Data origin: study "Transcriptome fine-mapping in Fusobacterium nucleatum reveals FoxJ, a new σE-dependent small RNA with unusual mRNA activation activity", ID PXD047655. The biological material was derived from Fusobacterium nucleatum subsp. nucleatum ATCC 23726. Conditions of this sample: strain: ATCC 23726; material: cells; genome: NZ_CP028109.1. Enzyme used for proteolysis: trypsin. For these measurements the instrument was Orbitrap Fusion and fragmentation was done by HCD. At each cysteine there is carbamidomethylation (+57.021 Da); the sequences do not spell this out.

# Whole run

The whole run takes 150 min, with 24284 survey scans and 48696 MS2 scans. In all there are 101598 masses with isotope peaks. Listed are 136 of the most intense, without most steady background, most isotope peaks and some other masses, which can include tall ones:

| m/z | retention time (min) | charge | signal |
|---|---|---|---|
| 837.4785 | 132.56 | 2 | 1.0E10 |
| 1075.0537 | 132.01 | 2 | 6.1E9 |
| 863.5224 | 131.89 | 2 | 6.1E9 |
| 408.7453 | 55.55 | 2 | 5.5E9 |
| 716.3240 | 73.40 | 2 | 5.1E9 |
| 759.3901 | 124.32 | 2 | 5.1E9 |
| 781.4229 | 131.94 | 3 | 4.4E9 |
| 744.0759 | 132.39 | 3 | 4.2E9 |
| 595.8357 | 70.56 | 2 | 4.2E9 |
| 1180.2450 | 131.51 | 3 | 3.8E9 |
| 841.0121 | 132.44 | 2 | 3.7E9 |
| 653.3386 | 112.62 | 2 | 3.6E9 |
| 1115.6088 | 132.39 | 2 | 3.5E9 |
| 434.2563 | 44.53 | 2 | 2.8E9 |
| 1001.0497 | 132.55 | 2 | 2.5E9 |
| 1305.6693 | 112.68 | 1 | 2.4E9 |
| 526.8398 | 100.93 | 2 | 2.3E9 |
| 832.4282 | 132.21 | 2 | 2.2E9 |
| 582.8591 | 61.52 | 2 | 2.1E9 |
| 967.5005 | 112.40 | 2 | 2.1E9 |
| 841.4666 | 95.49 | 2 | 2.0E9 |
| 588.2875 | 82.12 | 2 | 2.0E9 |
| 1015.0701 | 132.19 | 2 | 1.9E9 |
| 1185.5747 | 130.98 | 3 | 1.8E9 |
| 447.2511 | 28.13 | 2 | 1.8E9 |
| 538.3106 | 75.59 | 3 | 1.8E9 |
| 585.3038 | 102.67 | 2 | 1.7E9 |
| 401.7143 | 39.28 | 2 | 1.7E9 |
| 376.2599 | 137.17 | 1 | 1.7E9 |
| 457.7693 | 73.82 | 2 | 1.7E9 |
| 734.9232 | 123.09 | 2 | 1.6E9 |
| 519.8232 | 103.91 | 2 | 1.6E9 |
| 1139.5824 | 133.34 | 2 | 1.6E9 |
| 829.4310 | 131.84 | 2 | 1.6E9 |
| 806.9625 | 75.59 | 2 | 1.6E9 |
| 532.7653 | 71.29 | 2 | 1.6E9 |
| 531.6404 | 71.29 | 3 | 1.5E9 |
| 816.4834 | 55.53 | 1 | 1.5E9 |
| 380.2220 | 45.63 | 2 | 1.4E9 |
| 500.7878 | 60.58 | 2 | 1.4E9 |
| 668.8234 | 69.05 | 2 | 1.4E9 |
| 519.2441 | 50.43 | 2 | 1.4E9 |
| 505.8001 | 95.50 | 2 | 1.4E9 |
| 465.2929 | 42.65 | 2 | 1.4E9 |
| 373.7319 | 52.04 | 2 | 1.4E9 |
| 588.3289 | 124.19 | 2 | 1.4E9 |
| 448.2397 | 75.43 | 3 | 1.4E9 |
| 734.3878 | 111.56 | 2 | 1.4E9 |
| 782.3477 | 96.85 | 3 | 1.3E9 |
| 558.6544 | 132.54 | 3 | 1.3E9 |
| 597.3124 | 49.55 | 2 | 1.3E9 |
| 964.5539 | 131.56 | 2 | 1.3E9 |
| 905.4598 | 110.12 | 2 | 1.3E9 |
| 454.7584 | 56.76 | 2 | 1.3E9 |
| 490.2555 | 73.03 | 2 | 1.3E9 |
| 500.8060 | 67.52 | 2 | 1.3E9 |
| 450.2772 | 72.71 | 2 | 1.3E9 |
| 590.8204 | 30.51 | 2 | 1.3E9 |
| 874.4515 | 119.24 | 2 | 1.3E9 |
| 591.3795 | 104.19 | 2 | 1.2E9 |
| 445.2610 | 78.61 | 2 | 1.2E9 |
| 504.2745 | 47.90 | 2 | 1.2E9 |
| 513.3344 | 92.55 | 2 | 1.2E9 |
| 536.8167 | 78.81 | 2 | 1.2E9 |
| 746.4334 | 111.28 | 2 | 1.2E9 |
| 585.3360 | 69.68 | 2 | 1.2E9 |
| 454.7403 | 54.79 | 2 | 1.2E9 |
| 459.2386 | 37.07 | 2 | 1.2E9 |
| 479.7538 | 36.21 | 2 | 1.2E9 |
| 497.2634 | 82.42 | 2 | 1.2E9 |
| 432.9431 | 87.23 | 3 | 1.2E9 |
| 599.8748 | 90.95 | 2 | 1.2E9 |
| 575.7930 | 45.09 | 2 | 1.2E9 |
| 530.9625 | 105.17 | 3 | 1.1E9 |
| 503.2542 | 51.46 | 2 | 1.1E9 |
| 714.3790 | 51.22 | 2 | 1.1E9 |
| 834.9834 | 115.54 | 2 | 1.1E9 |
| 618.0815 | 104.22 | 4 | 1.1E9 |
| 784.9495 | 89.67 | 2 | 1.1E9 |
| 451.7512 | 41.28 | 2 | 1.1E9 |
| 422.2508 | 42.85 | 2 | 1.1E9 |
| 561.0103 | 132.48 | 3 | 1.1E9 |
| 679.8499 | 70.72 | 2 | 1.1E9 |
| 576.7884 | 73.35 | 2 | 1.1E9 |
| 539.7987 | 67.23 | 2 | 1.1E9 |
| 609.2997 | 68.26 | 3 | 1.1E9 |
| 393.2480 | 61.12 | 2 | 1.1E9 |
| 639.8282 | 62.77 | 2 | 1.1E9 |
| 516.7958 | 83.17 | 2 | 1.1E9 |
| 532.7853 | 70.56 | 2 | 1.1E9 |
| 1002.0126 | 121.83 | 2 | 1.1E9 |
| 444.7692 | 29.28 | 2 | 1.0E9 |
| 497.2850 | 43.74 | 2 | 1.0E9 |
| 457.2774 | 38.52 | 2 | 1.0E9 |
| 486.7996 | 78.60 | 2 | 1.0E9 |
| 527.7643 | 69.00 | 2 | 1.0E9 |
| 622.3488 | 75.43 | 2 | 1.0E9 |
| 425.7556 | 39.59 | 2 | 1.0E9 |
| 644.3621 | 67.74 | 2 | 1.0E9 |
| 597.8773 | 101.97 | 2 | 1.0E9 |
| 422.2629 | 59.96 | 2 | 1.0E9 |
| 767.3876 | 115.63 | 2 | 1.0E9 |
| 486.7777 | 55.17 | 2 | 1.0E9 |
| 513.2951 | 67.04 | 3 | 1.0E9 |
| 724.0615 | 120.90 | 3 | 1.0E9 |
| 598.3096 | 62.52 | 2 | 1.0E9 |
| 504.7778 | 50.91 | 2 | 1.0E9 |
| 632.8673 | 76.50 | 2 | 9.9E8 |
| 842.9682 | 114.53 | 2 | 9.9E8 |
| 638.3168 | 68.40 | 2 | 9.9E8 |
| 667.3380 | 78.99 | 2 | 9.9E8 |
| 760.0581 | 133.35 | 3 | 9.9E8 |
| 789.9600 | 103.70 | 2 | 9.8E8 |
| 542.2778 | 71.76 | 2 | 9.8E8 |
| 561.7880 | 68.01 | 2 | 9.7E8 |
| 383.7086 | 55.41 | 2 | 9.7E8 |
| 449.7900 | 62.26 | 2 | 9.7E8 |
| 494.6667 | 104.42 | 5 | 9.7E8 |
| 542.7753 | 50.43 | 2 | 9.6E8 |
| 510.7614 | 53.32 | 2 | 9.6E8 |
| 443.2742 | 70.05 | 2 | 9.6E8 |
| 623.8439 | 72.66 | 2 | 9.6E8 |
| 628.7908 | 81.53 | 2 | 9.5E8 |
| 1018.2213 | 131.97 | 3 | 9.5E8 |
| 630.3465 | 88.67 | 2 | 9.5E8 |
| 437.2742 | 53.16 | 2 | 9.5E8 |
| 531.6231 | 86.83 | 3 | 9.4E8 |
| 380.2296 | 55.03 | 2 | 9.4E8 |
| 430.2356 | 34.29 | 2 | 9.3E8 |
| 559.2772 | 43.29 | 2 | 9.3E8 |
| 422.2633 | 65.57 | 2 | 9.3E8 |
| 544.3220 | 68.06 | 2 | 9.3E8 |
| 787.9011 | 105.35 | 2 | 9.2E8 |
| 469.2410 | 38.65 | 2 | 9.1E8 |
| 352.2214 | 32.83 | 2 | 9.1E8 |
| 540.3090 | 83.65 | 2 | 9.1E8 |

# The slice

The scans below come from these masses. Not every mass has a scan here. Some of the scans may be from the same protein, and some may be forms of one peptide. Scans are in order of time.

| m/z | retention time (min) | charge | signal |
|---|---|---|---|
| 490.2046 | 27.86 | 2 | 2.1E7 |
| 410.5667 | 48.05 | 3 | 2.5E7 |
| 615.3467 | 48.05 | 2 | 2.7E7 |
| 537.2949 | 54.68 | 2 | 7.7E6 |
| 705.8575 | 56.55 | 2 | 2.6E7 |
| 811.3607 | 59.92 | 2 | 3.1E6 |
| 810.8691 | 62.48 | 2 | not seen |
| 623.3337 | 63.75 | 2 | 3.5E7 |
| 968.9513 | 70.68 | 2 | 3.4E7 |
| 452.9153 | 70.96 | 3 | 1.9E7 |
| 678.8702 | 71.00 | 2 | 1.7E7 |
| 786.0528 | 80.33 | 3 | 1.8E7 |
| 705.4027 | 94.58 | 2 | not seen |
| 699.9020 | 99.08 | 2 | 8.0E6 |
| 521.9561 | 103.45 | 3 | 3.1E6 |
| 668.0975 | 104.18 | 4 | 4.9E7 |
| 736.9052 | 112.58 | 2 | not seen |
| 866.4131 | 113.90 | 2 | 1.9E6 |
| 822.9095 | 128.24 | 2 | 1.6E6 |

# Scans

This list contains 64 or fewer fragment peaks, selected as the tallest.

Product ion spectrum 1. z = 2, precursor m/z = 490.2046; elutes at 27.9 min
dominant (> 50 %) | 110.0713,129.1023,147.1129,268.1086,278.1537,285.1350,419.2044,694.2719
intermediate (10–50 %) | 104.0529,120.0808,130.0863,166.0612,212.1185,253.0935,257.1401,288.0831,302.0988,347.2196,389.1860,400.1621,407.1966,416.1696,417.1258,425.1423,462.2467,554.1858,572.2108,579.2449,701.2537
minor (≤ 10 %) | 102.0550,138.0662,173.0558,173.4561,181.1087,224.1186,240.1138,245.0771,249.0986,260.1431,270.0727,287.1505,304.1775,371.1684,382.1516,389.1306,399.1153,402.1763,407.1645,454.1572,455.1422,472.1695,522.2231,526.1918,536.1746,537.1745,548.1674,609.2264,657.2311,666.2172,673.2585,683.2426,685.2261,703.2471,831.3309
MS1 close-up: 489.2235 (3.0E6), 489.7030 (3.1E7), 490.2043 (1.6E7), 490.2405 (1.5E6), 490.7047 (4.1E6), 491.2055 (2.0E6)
Labelled peaks: nothing assigned
Interpretation: no reliable match

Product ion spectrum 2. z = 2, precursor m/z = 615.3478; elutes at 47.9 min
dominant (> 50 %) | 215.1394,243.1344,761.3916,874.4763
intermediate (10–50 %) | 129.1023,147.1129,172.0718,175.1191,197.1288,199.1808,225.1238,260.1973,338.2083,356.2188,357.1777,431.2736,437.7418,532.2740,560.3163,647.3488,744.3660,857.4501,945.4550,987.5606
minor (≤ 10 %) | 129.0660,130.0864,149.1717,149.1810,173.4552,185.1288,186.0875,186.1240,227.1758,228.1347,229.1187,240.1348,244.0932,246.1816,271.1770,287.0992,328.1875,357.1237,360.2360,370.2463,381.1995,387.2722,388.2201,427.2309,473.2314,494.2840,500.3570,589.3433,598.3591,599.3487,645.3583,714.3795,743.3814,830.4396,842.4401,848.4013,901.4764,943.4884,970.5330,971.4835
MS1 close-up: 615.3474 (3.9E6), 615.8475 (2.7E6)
Labelled peaks:
761.3916: y(7)
215.1394: a(2)
874.4763: y(8)
243.1344: b(2)
987.5606: y(9)
647.3488: y(6)
175.1191: y(1)
744.3660: y(7)-NH3
199.1808: int(IL-CO)
356.2188: b(3)
431.2736: y(4)
338.2083: b(3)-H2O
857.4501: y(8)-NH3
225.1238: b(2)-H2O
437.7418: y(8)^2
560.3163: y(5)
227.1758: int(IL)
494.2840: y(9)^2
743.3814: y(7)-H2O
970.5330: y(9)-NH3
129.0660: int(AG)
381.1995: y(7)^2
360.2360: y(3)
228.1347: int(LN)
186.1240: int(GK)
Interpretation: EILLNSEAGKR
Match probability: 99%
Not ruled out: none found
Source protein: Uncharacterized protein (HMPREF0397_0705, D5RBX0)

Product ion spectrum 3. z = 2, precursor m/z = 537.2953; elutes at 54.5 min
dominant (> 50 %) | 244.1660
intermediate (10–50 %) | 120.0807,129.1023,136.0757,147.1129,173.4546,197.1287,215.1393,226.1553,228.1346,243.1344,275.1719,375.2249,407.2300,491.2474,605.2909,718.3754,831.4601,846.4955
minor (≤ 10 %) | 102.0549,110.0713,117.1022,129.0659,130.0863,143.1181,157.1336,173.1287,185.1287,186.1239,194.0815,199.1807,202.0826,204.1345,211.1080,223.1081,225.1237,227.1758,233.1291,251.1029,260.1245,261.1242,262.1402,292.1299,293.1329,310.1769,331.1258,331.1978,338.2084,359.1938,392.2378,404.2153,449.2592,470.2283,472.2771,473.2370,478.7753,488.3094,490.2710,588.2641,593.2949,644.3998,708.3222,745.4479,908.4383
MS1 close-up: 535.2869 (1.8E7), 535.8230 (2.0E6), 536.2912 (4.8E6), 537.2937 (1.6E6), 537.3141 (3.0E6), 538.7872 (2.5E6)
Compared with scan 2, the neutral mass is about 156.11 Da lighter. Shared peaks include that scan's b(2). Shifted by that mass: scan 2's y(3) to 204.1345 (y(2) here), y(4) to 275.1719 (y(3) here), y(5) to 404.2153 (y(4) here), y(6) to 491.2474 (y(5) here), y(7) to 605.2909 (y(6) here).
Labelled peaks:
215.1393: a(2)
129.1023: y(1)-H2O
147.1129: y(1)
605.2909: y(6)
718.3754: y(7)
275.1719: y(3)
243.1344: b(2)
831.4601: y(8)
407.2300: y(8)-H2O^2
491.2474: y(5)
130.0863: y(1)-NH3
204.1345: y(2)
588.2641: y(6)-NH3
331.1258: int(NSE)
338.2084: b(3)-H2O
404.2153: y(4)
102.0549: a(1)
186.1239: y(2)-H2O
225.1237: b(2)-H2O
473.2370: y(5)-H2O
Interpretation: EILLNSEAGK
Match probability: 99%
Not ruled out: none found
Source protein: Uncharacterized protein (HMPREF0397_0705, D5RBX0)

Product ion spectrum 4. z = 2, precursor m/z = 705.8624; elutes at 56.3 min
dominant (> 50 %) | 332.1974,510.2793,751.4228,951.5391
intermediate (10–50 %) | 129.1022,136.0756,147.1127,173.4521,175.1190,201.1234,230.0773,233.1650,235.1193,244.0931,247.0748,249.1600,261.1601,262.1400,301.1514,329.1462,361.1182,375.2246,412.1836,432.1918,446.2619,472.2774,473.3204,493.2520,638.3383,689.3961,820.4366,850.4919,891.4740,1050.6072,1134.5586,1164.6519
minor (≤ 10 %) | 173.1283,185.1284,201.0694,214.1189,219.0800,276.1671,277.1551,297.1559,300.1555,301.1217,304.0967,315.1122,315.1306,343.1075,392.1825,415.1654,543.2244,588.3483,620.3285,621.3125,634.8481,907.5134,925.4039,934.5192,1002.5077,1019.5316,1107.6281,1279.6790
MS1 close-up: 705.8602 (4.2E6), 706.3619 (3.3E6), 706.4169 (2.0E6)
Labelled peaks:
951.5391: y(8)
510.2793: y(4)
751.4228: y(6)
850.4919: y(7)
175.1190: y(1)
638.3383: y(5)
230.0773: int(DGG)
361.1182: b(4)
493.2520: y(4)-NH3
1164.6519: y(11)
329.1462: int(DGGV)
235.1193: int(PH)
1050.6072: y(9)
247.0748: b(2)
201.1234: int(VT)
621.3125: y(5)-NH3
934.5192: y(8)-NH3
620.3285: y(5)-H2O
173.1283: int(VT-CO)
543.2244: b(6)-H2O
1279.6790: y(12)
219.0800: a(2)
304.0967: b(3)
1107.6281: y(10)
214.1189: int(GGV)
343.1075: b(4)-H2O
276.1671: y(2)
Interpretation: MDGGVTVLQPHTR
Match probability: 99%
Not ruled out: none found
Source protein: Glucose-1-phosphate adenylyltransferase (glgC, Q8RF63)

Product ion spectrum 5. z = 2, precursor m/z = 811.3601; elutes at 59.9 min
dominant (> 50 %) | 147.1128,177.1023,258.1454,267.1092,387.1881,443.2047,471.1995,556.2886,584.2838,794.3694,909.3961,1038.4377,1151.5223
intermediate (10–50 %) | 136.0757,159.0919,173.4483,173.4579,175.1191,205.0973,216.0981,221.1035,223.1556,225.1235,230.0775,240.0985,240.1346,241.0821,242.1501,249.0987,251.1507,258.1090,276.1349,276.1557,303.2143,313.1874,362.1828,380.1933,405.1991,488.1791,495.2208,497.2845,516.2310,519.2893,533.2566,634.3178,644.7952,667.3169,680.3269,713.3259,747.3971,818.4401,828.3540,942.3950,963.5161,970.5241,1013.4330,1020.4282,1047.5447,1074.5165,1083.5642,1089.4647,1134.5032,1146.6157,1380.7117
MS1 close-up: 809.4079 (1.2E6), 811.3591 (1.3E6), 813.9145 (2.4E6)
Labelled peaks:
471.1995: b(4)
909.3961: y(7)
584.2838: b(5)
1038.4377: y(8)
443.2047: a(4)
267.1092: int(EH)
177.1023: a(2)
387.1881: y(3)-H2O
147.1128: y(1)
258.1454: y(2)-H2O
794.3694: y(6)
1151.5223: y(9)
556.2886: a(5)
942.3950: b(8)
713.3259: b(6)
251.1507: int(HL)
249.0987: int(EH-H2O)
276.1557: y(2)
223.1556: int(HL-CO)
644.7952: y(10)^2
1020.4282: y(8)-H2O
405.1991: y(3)
258.1090: int(QE)
516.2310: y(4)-NH3
680.3269: y(5)
205.0973: b(2)
1089.4647: b(9)
362.1828: int(EHL-H2O)
380.1933: int(EHL)
828.3540: b(7)
533.2566: y(4)
240.0985: int(QE-H2O)
276.1349: int(FQ)
495.2208: int(HLEN[Deamidated])
230.0775: int(N[Deamidated]N)
1134.5032: y(9)-NH3
Interpretation: GFEHLEN[Deamidated]NFQEEK
Match probability: 98%
Not ruled out: none found
Source protein: Uncharacterized protein (HMPREF0397_0705, D5RBX0)

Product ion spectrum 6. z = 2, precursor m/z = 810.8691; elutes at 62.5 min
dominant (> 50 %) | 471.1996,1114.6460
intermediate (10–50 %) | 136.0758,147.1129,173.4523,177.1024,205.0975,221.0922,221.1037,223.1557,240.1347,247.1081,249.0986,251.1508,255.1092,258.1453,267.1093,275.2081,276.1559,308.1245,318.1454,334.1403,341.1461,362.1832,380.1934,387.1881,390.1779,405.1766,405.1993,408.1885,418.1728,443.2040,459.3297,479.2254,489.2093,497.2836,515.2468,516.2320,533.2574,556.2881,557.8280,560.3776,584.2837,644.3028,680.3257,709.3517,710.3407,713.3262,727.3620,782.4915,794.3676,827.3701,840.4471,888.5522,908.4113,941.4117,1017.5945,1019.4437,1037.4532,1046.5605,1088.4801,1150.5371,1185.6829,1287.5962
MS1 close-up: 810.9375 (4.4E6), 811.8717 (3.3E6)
Compared with scan 5, the neutral mass is about 0.98 Da lighter. The peaks in common include scan 5's b(5), b(6), y(1), y(2), y(3), y(4), y(5) and y(6). Moved by the same mass: that scan's b(7) to 827.3701, b(8) to 941.4117, b(9) to 1088.4801, y(7) to 908.4113, y(8) to 1037.4532.
Labelled peaks:
471.1996: b(4)
177.1024: a(2)
258.1453: y(2)-H2O
1037.4532: y(8)
443.2040: a(4)
584.2837: b(5)
387.1881: y(3)-H2O
147.1129: y(1)
1150.5371: y(9)
267.1093: int(EH)
941.4117: b(8)
556.2881: a(5)
713.3262: b(6)
644.3028: y(10)^2
249.0986: int(EH-H2O)
276.1559: y(2)
251.1508: int(HL)
908.4113: y(7)
334.1403: b(3)
1088.4801: b(9)
516.2320: y(4)-NH3
223.1557: int(HL-CO)
533.2574: y(4)
827.3701: b(7)
205.0975: b(2)
390.1779: int(NFQ)
680.3257: y(5)
380.1934: int(EHL)
515.2468: y(4)-H2O
405.1993: y(3)
405.1766: int(FQE)
1287.5962: y(10)
794.3676: y(6)
362.1832: int(EHL-H2O)
1019.4437: y(8)-H2O
Interpretation: GFEHLENNFQEEK
Match probability: 99%
Not ruled out: none found
Source protein: Uncharacterized protein (HMPREF0397_0705, D5RBX0)

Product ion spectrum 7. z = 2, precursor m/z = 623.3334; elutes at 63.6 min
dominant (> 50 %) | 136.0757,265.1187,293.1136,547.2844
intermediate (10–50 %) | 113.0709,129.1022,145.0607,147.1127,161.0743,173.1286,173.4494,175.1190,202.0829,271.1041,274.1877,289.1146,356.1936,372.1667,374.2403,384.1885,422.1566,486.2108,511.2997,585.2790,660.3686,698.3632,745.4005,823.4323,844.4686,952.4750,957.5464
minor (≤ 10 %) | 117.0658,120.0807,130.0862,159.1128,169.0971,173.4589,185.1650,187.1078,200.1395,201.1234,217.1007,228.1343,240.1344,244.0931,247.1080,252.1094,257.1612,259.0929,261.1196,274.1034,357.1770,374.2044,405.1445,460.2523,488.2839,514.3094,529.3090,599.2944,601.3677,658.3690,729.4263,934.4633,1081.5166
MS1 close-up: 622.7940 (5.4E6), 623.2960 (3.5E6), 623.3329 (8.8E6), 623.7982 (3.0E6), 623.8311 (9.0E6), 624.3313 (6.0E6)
Labelled peaks:
844.4686: y(7)
271.1041: b(4)-H2O
745.4005: y(6)
289.1146: b(4)
145.0607: b(2)
511.2997: y(4)
202.0829: b(3)
374.2403: y(3)
147.1127: y(1)
384.1885: b(5)-H2O
129.1022: y(1)-H2O
486.2108: int(SFHN)
957.5464: y(8)
372.1667: int(SFH)
120.0807: imm(F)
658.3690: y(5)
130.0862: y(1)-NH3
261.1196: a(4)
117.0658: a(2)
Interpretation: SGGSIVSFHNLK
Match probability: 99%
Not ruled out: none found
Source protein: Uncharacterized protein (HMPREF0397_0705, D5RBX0)
Probable second peptide in the scan: YEEYLSGEVR/2 at m/z 622.79, with y(1) 175.1190, y(2) 274.1877, b(2) 293.1136, b(3) 422.1566, y(4) 460.2523, y(5) 547.2844, y(6) 660.3686, y(7) 823.4323, y(8) 952.4750, y(9) 1081.5166

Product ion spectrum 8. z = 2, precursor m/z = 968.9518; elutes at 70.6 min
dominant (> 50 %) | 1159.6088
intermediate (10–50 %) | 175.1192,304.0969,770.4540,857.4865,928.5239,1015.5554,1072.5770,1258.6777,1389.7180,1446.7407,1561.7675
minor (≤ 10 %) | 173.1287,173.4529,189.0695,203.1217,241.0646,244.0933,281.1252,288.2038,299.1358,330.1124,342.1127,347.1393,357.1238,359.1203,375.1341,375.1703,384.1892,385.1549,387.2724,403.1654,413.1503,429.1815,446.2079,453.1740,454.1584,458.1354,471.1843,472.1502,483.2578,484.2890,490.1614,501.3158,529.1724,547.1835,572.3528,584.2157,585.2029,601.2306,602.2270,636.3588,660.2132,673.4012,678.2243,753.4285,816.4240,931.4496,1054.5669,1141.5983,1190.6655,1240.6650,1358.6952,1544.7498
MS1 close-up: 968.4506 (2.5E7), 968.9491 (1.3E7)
Labelled peaks: nothing assigned
Interpretation: unassigned
A peptide near this m/z would explain some peaks: MGDADGMVSGSASPTANVLR/2 at m/z 968.45, with y(1) 175.1192, b(2) 189.0695, y(2) 288.2038, b(3) 304.0969, b(4) 375.1341, y(3) 387.2724, b(5) 490.1614, y(4) 501.3158, b(6) 547.1835, y(5) 572.3528, y(6) 673.4012, b(7) 678.2243, y(7) 770.4540, y(8) 857.4865, y(9) 928.5239, y(10) 1015.5554, y(11) 1072.5770, y(12) 1159.6088, y(13) 1258.6777, y(14) 1389.7180, y(15) 1446.7407, y(16) 1561.7675

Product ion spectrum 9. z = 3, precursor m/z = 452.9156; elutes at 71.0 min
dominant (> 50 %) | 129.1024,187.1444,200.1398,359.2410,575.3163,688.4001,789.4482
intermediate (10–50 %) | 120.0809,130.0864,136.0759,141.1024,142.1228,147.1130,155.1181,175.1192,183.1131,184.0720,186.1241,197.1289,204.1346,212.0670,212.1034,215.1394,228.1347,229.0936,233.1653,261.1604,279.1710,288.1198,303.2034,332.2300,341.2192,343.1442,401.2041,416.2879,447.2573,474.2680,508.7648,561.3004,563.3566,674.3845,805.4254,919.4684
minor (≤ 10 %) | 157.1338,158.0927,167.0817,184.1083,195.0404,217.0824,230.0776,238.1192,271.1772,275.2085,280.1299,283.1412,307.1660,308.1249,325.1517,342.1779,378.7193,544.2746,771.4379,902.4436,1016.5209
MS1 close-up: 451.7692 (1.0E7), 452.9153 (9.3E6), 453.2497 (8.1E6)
Labelled peaks:
200.1398: a(2)
129.1024: y(1)-H2O
228.1347: b(2)
147.1130: y(1)
919.4684: y(8)
561.3004: y(5)
805.4254: y(7)
332.2300: y(3)
674.3845: y(6)
343.1442: int(PNM)
130.0864: y(1)-NH3
508.7648: y(9)^2
447.2573: y(4)
341.2192: b(3)
902.4436: y(8)-NH3
544.2746: y(5)-NH3
1016.5209: y(9)
275.2085: y(2)
Interpretation: NIIPNMLNDGKK
Match probability: 99%
Not ruled out: none found
Source protein: Glucose-1-phosphate adenylyltransferase (glgC, Q8RF63)
Probable second peptide in the scan: ITLTDAIR/2 at m/z 451.77, with y(1) 175.1192, b(2) 215.1394, y(3) 359.2410, y(4) 474.2680, y(5) 575.3163, y(6) 688.4001, y(7) 789.4482

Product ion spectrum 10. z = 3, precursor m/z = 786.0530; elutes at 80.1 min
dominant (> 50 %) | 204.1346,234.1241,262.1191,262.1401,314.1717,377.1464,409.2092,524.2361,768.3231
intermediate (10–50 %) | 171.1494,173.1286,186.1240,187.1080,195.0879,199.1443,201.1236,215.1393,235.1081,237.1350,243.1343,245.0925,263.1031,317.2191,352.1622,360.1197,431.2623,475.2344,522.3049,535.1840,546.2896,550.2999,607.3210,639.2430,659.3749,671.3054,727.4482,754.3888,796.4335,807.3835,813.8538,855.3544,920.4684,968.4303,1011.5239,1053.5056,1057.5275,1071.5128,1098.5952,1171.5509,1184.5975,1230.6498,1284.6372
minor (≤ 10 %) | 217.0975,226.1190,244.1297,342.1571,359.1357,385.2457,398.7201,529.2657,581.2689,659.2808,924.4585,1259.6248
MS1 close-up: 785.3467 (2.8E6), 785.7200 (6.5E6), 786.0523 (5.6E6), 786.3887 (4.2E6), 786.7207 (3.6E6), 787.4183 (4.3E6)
Labelled peaks: nothing assigned
Interpretation: unknown
A peptide near this m/z would explain some peaks: VVDVHGFSTELCGGTHIDNIGK/3 at m/z 785.72, with b(2) 199.1443, y(2) 204.1346, b(3) 314.1717, y(3) 317.2191, y(4) 431.2623, y(5) 546.2896, b(5) 550.2999, b(6) 607.3210, y(6) 659.3749, b(7) 754.3888, y(7) 796.4335, y(10) 1011.5239, b(10) 1071.5128, y(11) 1171.5509, b(11) 1184.5975, y(12) 1284.6372

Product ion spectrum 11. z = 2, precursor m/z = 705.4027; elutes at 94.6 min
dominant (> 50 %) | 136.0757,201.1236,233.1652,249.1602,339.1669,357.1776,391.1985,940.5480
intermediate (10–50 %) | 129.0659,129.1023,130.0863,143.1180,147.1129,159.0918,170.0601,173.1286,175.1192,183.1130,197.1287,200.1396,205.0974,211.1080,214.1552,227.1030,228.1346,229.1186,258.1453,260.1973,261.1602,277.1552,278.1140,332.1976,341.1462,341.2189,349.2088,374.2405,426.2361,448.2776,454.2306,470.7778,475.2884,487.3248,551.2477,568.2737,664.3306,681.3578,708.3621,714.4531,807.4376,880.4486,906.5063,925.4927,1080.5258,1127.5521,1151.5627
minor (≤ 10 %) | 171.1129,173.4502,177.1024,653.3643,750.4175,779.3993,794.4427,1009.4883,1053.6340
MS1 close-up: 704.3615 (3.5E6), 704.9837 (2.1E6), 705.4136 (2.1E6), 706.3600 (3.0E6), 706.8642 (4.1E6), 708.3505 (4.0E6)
Labelled peaks:
940.5480: y(8)
339.1669: b(3)-H2O
357.1776: b(3)
201.1236: a(2)
211.1080: b(2)-H2O
341.1462: int(PEN)
681.3578: int(PENINL)
147.1129: y(1)
129.1023: y(1)-H2O
454.2306: int(IPEN)
568.2737: int(PENIN)
487.3248: y(4)
229.1186: b(2)
130.0863: y(1)-NH3
260.1973: y(2)
470.7778: y(8)^2
714.4531: y(6)
341.2189: int(VQI)
1053.6340: y(9)
Interpretation: EVQIPENINLLK
Match probability: 98%
Not ruled out: none found
Source protein: V-type sodium ATPase, I subunit (ntpI, D5RFN2)
Probable second peptide in the scan: LFAAETAMEVTTK/2 at m/z 706.36, with b(2) 261.1602, b(3) 332.1976, y(3) 349.2088, y(4) 448.2776, y(6) 708.3621, y(7) 779.3993, y(8) 880.4486, y(9) 1009.4883, y(10) 1080.5258, y(11) 1151.5627

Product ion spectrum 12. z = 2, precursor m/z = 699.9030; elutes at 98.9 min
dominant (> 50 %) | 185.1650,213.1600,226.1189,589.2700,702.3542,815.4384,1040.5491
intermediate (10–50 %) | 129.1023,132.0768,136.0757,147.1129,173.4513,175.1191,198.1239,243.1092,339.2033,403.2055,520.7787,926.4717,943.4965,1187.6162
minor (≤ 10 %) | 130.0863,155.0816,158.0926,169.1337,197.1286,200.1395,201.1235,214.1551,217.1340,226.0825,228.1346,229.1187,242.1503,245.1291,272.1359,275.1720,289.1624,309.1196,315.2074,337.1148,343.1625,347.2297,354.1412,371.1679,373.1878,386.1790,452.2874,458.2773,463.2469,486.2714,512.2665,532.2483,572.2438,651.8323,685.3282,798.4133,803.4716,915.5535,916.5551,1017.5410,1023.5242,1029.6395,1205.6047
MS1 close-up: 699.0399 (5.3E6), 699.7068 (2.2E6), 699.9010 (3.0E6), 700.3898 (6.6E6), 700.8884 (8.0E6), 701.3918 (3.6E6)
Labelled peaks:
243.1092: b(2)
147.1129: y(1)
129.1023: y(1)-H2O
371.1679: b(3)
226.0825: b(2)-NH3
347.2297: y(3)
130.0863: y(1)-NH3
458.2773: y(8)^2
915.5535: y(8)
354.1412: b(3)-NH3
Interpretation: NQQLLDINISLK
Match probability: 90%
Not ruled out: none found
Source protein: Uncharacterized protein (HMPREF0397_0705, D5RBX0)
Probable second peptide in the scan: IVFPQILGENNR/2 at m/z 700.39, with y(1) 175.1191, b(2) 213.1600, y(2) 289.1624, y(3) 403.2055, y(4) 532.2483, y(5) 589.2700, y(6) 702.3542, y(7) 815.4384, y(8) 943.4965, y(9) 1040.5491, y(10) 1187.6162

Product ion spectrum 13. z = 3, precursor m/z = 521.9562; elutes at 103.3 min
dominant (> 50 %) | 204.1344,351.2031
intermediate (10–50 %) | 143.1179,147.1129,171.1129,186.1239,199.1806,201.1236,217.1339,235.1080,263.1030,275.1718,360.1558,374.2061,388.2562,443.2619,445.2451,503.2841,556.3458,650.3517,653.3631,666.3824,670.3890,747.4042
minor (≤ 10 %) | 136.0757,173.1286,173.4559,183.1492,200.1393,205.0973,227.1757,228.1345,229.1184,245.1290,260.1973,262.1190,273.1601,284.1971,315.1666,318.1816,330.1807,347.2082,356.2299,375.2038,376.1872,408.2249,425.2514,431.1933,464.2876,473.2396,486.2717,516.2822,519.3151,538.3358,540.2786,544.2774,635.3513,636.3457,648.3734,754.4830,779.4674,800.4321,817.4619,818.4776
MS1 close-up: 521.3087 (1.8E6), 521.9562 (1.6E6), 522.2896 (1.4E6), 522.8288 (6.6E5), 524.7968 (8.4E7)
Labelled peaks:
204.1344: y(2)
360.1558: int(PFD)
747.4042: y(7)
147.1129: y(1)
650.3517: y(6)
235.1080: int(FD-CO)
275.1718: y(3)
186.1239: y(2)-H2O
670.3890: b(6)
653.3631: b(6)-NH3
374.2061: y(7)^2
503.2841: y(5)
217.1339: int(FP-CO)
388.2562: y(4)
556.3458: b(5)
443.2619: b(4)
201.1236: int(IS)
263.1030: int(FD)
473.2396: int(PFDI)
375.2038: int(LNF)
228.1345: int(NI)
425.2514: b(4)-H2O
544.2774: int(PFDIA)
356.2299: b(3)
245.1290: int(FP)
800.4321: b(7)-NH3
315.1666: int(NIS)
173.1286: int(IS-CO)
817.4619: b(7)
262.1190: int(NF)
200.1393: int(NI-CO)
376.1872: int(FDI)
516.2822: prec-NH3^3
538.3358: b(5)-H2O
636.3457: b(11)-H2O^2
229.1184: int(DI)
Interpretation: KNISLNFPFDIAGK
Match probability: 99%
Not ruled out: none found
Source protein: Uncharacterized protein (HMPREF0397_0705, D5RBX0)

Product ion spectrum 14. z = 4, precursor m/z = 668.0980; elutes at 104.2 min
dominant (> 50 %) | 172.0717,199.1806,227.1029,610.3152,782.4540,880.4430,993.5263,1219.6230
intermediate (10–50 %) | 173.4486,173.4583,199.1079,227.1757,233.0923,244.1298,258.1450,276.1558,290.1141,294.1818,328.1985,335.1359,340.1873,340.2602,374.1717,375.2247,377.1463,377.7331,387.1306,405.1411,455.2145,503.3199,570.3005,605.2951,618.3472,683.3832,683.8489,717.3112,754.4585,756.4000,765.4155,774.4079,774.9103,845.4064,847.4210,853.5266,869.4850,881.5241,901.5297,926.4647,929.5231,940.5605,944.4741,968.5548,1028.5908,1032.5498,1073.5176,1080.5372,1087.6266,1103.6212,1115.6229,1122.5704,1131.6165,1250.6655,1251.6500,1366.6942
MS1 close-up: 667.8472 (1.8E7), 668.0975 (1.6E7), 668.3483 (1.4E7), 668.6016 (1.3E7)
Labelled peaks: nothing assigned
Interpretation: no peptide assigned
A peptide near this m/z would explain some peaks: GNYSVGLRDQLVFPEIDFDKVEK/4 at m/z 667.85, with b(2) 172.0717, y(2) 276.1558, b(3) 335.1359, y(3) 375.2247, y(4) 503.3199, y(5) 618.3472, y(6) 765.4155, y(7) 880.4430, y(8) 993.5263, y(9) 1122.5704, y(10) 1219.6230, y(11) 1366.6942

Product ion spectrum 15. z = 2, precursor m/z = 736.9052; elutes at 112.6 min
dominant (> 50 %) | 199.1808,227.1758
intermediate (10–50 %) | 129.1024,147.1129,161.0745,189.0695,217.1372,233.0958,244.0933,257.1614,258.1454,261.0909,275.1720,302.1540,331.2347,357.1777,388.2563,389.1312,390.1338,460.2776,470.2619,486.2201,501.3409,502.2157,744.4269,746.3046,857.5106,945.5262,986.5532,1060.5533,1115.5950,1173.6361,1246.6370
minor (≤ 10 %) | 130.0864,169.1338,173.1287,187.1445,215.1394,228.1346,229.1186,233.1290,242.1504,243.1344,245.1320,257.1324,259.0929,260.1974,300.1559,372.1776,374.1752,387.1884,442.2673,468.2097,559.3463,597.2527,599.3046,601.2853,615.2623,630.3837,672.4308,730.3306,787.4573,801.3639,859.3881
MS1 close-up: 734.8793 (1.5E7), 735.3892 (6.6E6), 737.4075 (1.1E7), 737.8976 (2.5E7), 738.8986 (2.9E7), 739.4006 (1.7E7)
Labelled peaks:
199.1808: a(2)
227.1758: b(2)
357.1777: int(EIN)
388.2563: y(3)
390.1338: int(MEE)
744.4269: y(6)
986.5532: y(8)
1115.5950: y(9)
258.1454: y(2)-NH3
147.1129: y(1)
1246.6370: y(10)
857.5106: y(7)
501.3409: y(4)
275.1720: y(2)
486.2201: int(EEIN)
470.2619: int(INEI)
257.1614: y(2)-H2O
129.1024: y(1)-H2O
630.3837: y(5)
130.0864: y(1)-NH3
372.1776: int(EEI)
374.1752: int(LME)
Interpretation: ILMEEINEILQK
Match probability: 99%
Not ruled out: none found
Source protein: Uncharacterized protein (HMPREF0397_0705, D5RBX0)
Probable second peptide in the scan: GMLIDSADLVEALK/2 at m/z 737.90, with b(2) 189.0695, y(2) 260.1974, b(3) 302.1540, y(3) 331.2347, y(4) 460.2776, y(5) 559.3463, y(6) 672.4308, y(7) 787.4573, y(9) 945.5262, y(10) 1060.5533, y(11) 1173.6361

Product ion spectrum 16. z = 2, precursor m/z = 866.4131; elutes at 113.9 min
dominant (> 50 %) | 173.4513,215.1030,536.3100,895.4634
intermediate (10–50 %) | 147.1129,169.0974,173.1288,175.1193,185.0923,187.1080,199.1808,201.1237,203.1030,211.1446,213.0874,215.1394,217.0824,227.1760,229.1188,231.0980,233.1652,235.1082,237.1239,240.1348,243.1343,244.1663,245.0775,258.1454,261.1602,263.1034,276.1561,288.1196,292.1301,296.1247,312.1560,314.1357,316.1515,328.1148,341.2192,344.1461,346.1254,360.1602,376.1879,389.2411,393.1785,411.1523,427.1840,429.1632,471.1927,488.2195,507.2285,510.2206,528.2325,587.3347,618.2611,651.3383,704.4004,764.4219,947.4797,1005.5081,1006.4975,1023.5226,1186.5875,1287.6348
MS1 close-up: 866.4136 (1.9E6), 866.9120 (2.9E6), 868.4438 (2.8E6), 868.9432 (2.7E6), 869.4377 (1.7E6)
Labelled peaks: nothing assigned
Interpretation: no reliable match

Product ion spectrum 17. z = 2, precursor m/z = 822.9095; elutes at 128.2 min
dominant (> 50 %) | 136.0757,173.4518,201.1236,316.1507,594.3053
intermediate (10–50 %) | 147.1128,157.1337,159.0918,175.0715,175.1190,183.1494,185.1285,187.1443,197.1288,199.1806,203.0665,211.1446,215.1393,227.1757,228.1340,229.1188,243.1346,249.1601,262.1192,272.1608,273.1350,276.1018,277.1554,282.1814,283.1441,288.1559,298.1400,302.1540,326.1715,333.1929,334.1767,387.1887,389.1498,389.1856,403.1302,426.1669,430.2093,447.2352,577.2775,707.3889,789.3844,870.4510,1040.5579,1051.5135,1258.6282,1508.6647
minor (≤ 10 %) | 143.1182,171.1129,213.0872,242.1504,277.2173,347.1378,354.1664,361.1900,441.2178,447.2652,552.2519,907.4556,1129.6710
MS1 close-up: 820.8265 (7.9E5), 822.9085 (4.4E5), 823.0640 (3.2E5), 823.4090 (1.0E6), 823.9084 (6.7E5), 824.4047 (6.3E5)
Labelled peaks:
201.1236: int(DL-CO)
316.1507: b(3)
594.3053: y(4)
136.0757: imm(Y)
447.2352: y(3)
333.1929: y(2)
870.4510: y(6)
203.0665: b(2)
249.1601: int(IY-CO)
1040.5579: y(8)
147.1128: y(1)
707.3889: y(5)
229.1188: int(DL)
334.1767: int(GIY)
277.1554: int(IY)
1258.6282: y(10)
430.2093: y(3)-NH3
157.1337: int(LA-CO)
185.1285: int(LA)
159.0918: imm(W)
262.1192: int(FN)
577.2775: y(4)-NH3
387.1887: b(4)
1051.5135: b(10)
276.1018: int(SMG)
175.0715: a(2)
389.1856: int(SMGI)
298.1400: b(3)-H2O
302.1540: int(MGI)
272.1608: int(LAS)
288.1559: a(3)
143.1182: int(GI-CO)
347.1378: int(ASMG)
171.1129: int(GI)
Interpretation: SDLASMGIYIFNWK
Match probability: 99%
Not ruled out: none found
Source protein: Glucose-1-phosphate adenylyltransferase (glgC, Q8RF63)

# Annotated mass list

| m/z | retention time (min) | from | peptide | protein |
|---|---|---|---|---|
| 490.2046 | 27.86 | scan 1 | no label | - |
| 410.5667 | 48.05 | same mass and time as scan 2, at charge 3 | EILLNSEAGKR | Uncharacterized protein (D5RBX0) |
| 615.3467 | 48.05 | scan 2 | EILLNSEAGKR | Uncharacterized protein (D5RBX0) |
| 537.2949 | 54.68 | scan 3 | EILLNSEAGK | Uncharacterized protein (D5RBX0) |
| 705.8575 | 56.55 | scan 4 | MDGGVTVLQPHTR | glgC |
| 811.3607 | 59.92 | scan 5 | GFEHLEN[Deamidated]NFQEEK | Uncharacterized protein (D5RBX0) |
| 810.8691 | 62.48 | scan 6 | GFEHLENNFQEEK | Uncharacterized protein (D5RBX0) |
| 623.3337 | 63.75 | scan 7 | SGGSIVSFHNLK | Uncharacterized protein (D5RBX0) |
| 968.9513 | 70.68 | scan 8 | no label | - |
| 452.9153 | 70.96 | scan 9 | NIIPNMLNDGKK | glgC |
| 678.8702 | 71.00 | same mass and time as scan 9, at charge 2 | NIIPNMLNDGKK | glgC |
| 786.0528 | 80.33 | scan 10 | no label | - |
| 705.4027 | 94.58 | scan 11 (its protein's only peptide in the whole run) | EVQIPENINLLK | ntpI (rests on one peptide) |
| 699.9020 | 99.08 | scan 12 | NQQLLDINISLK | Uncharacterized protein (D5RBX0) |
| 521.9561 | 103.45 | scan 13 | KNISLNFPFDIAGK | Uncharacterized protein (D5RBX0) |
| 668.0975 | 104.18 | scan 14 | no label | - |
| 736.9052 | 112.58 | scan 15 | ILMEEINEILQK | Uncharacterized protein (D5RBX0) |
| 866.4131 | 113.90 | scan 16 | no label | - |
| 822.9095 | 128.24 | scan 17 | SDLASMGIYIFNWK | glgC |

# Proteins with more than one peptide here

- Scans 2, 3, 5, 6, 7, 12, 13 and 15: 7 peptides of Uncharacterized protein (HMPREF0397_0705, D5RBX0). These scans cover residues 118-130, 133-144, 150-161, 213-223, 230-243 and 281-292 of its 295 residues.
- Scans 4, 9 and 17: 3 peptides of Glucose-1-phosphate adenylyltransferase (glgC, Q8RF63). These scans cover residues 83-95, 190-203 and 225-236 of its 384 residues.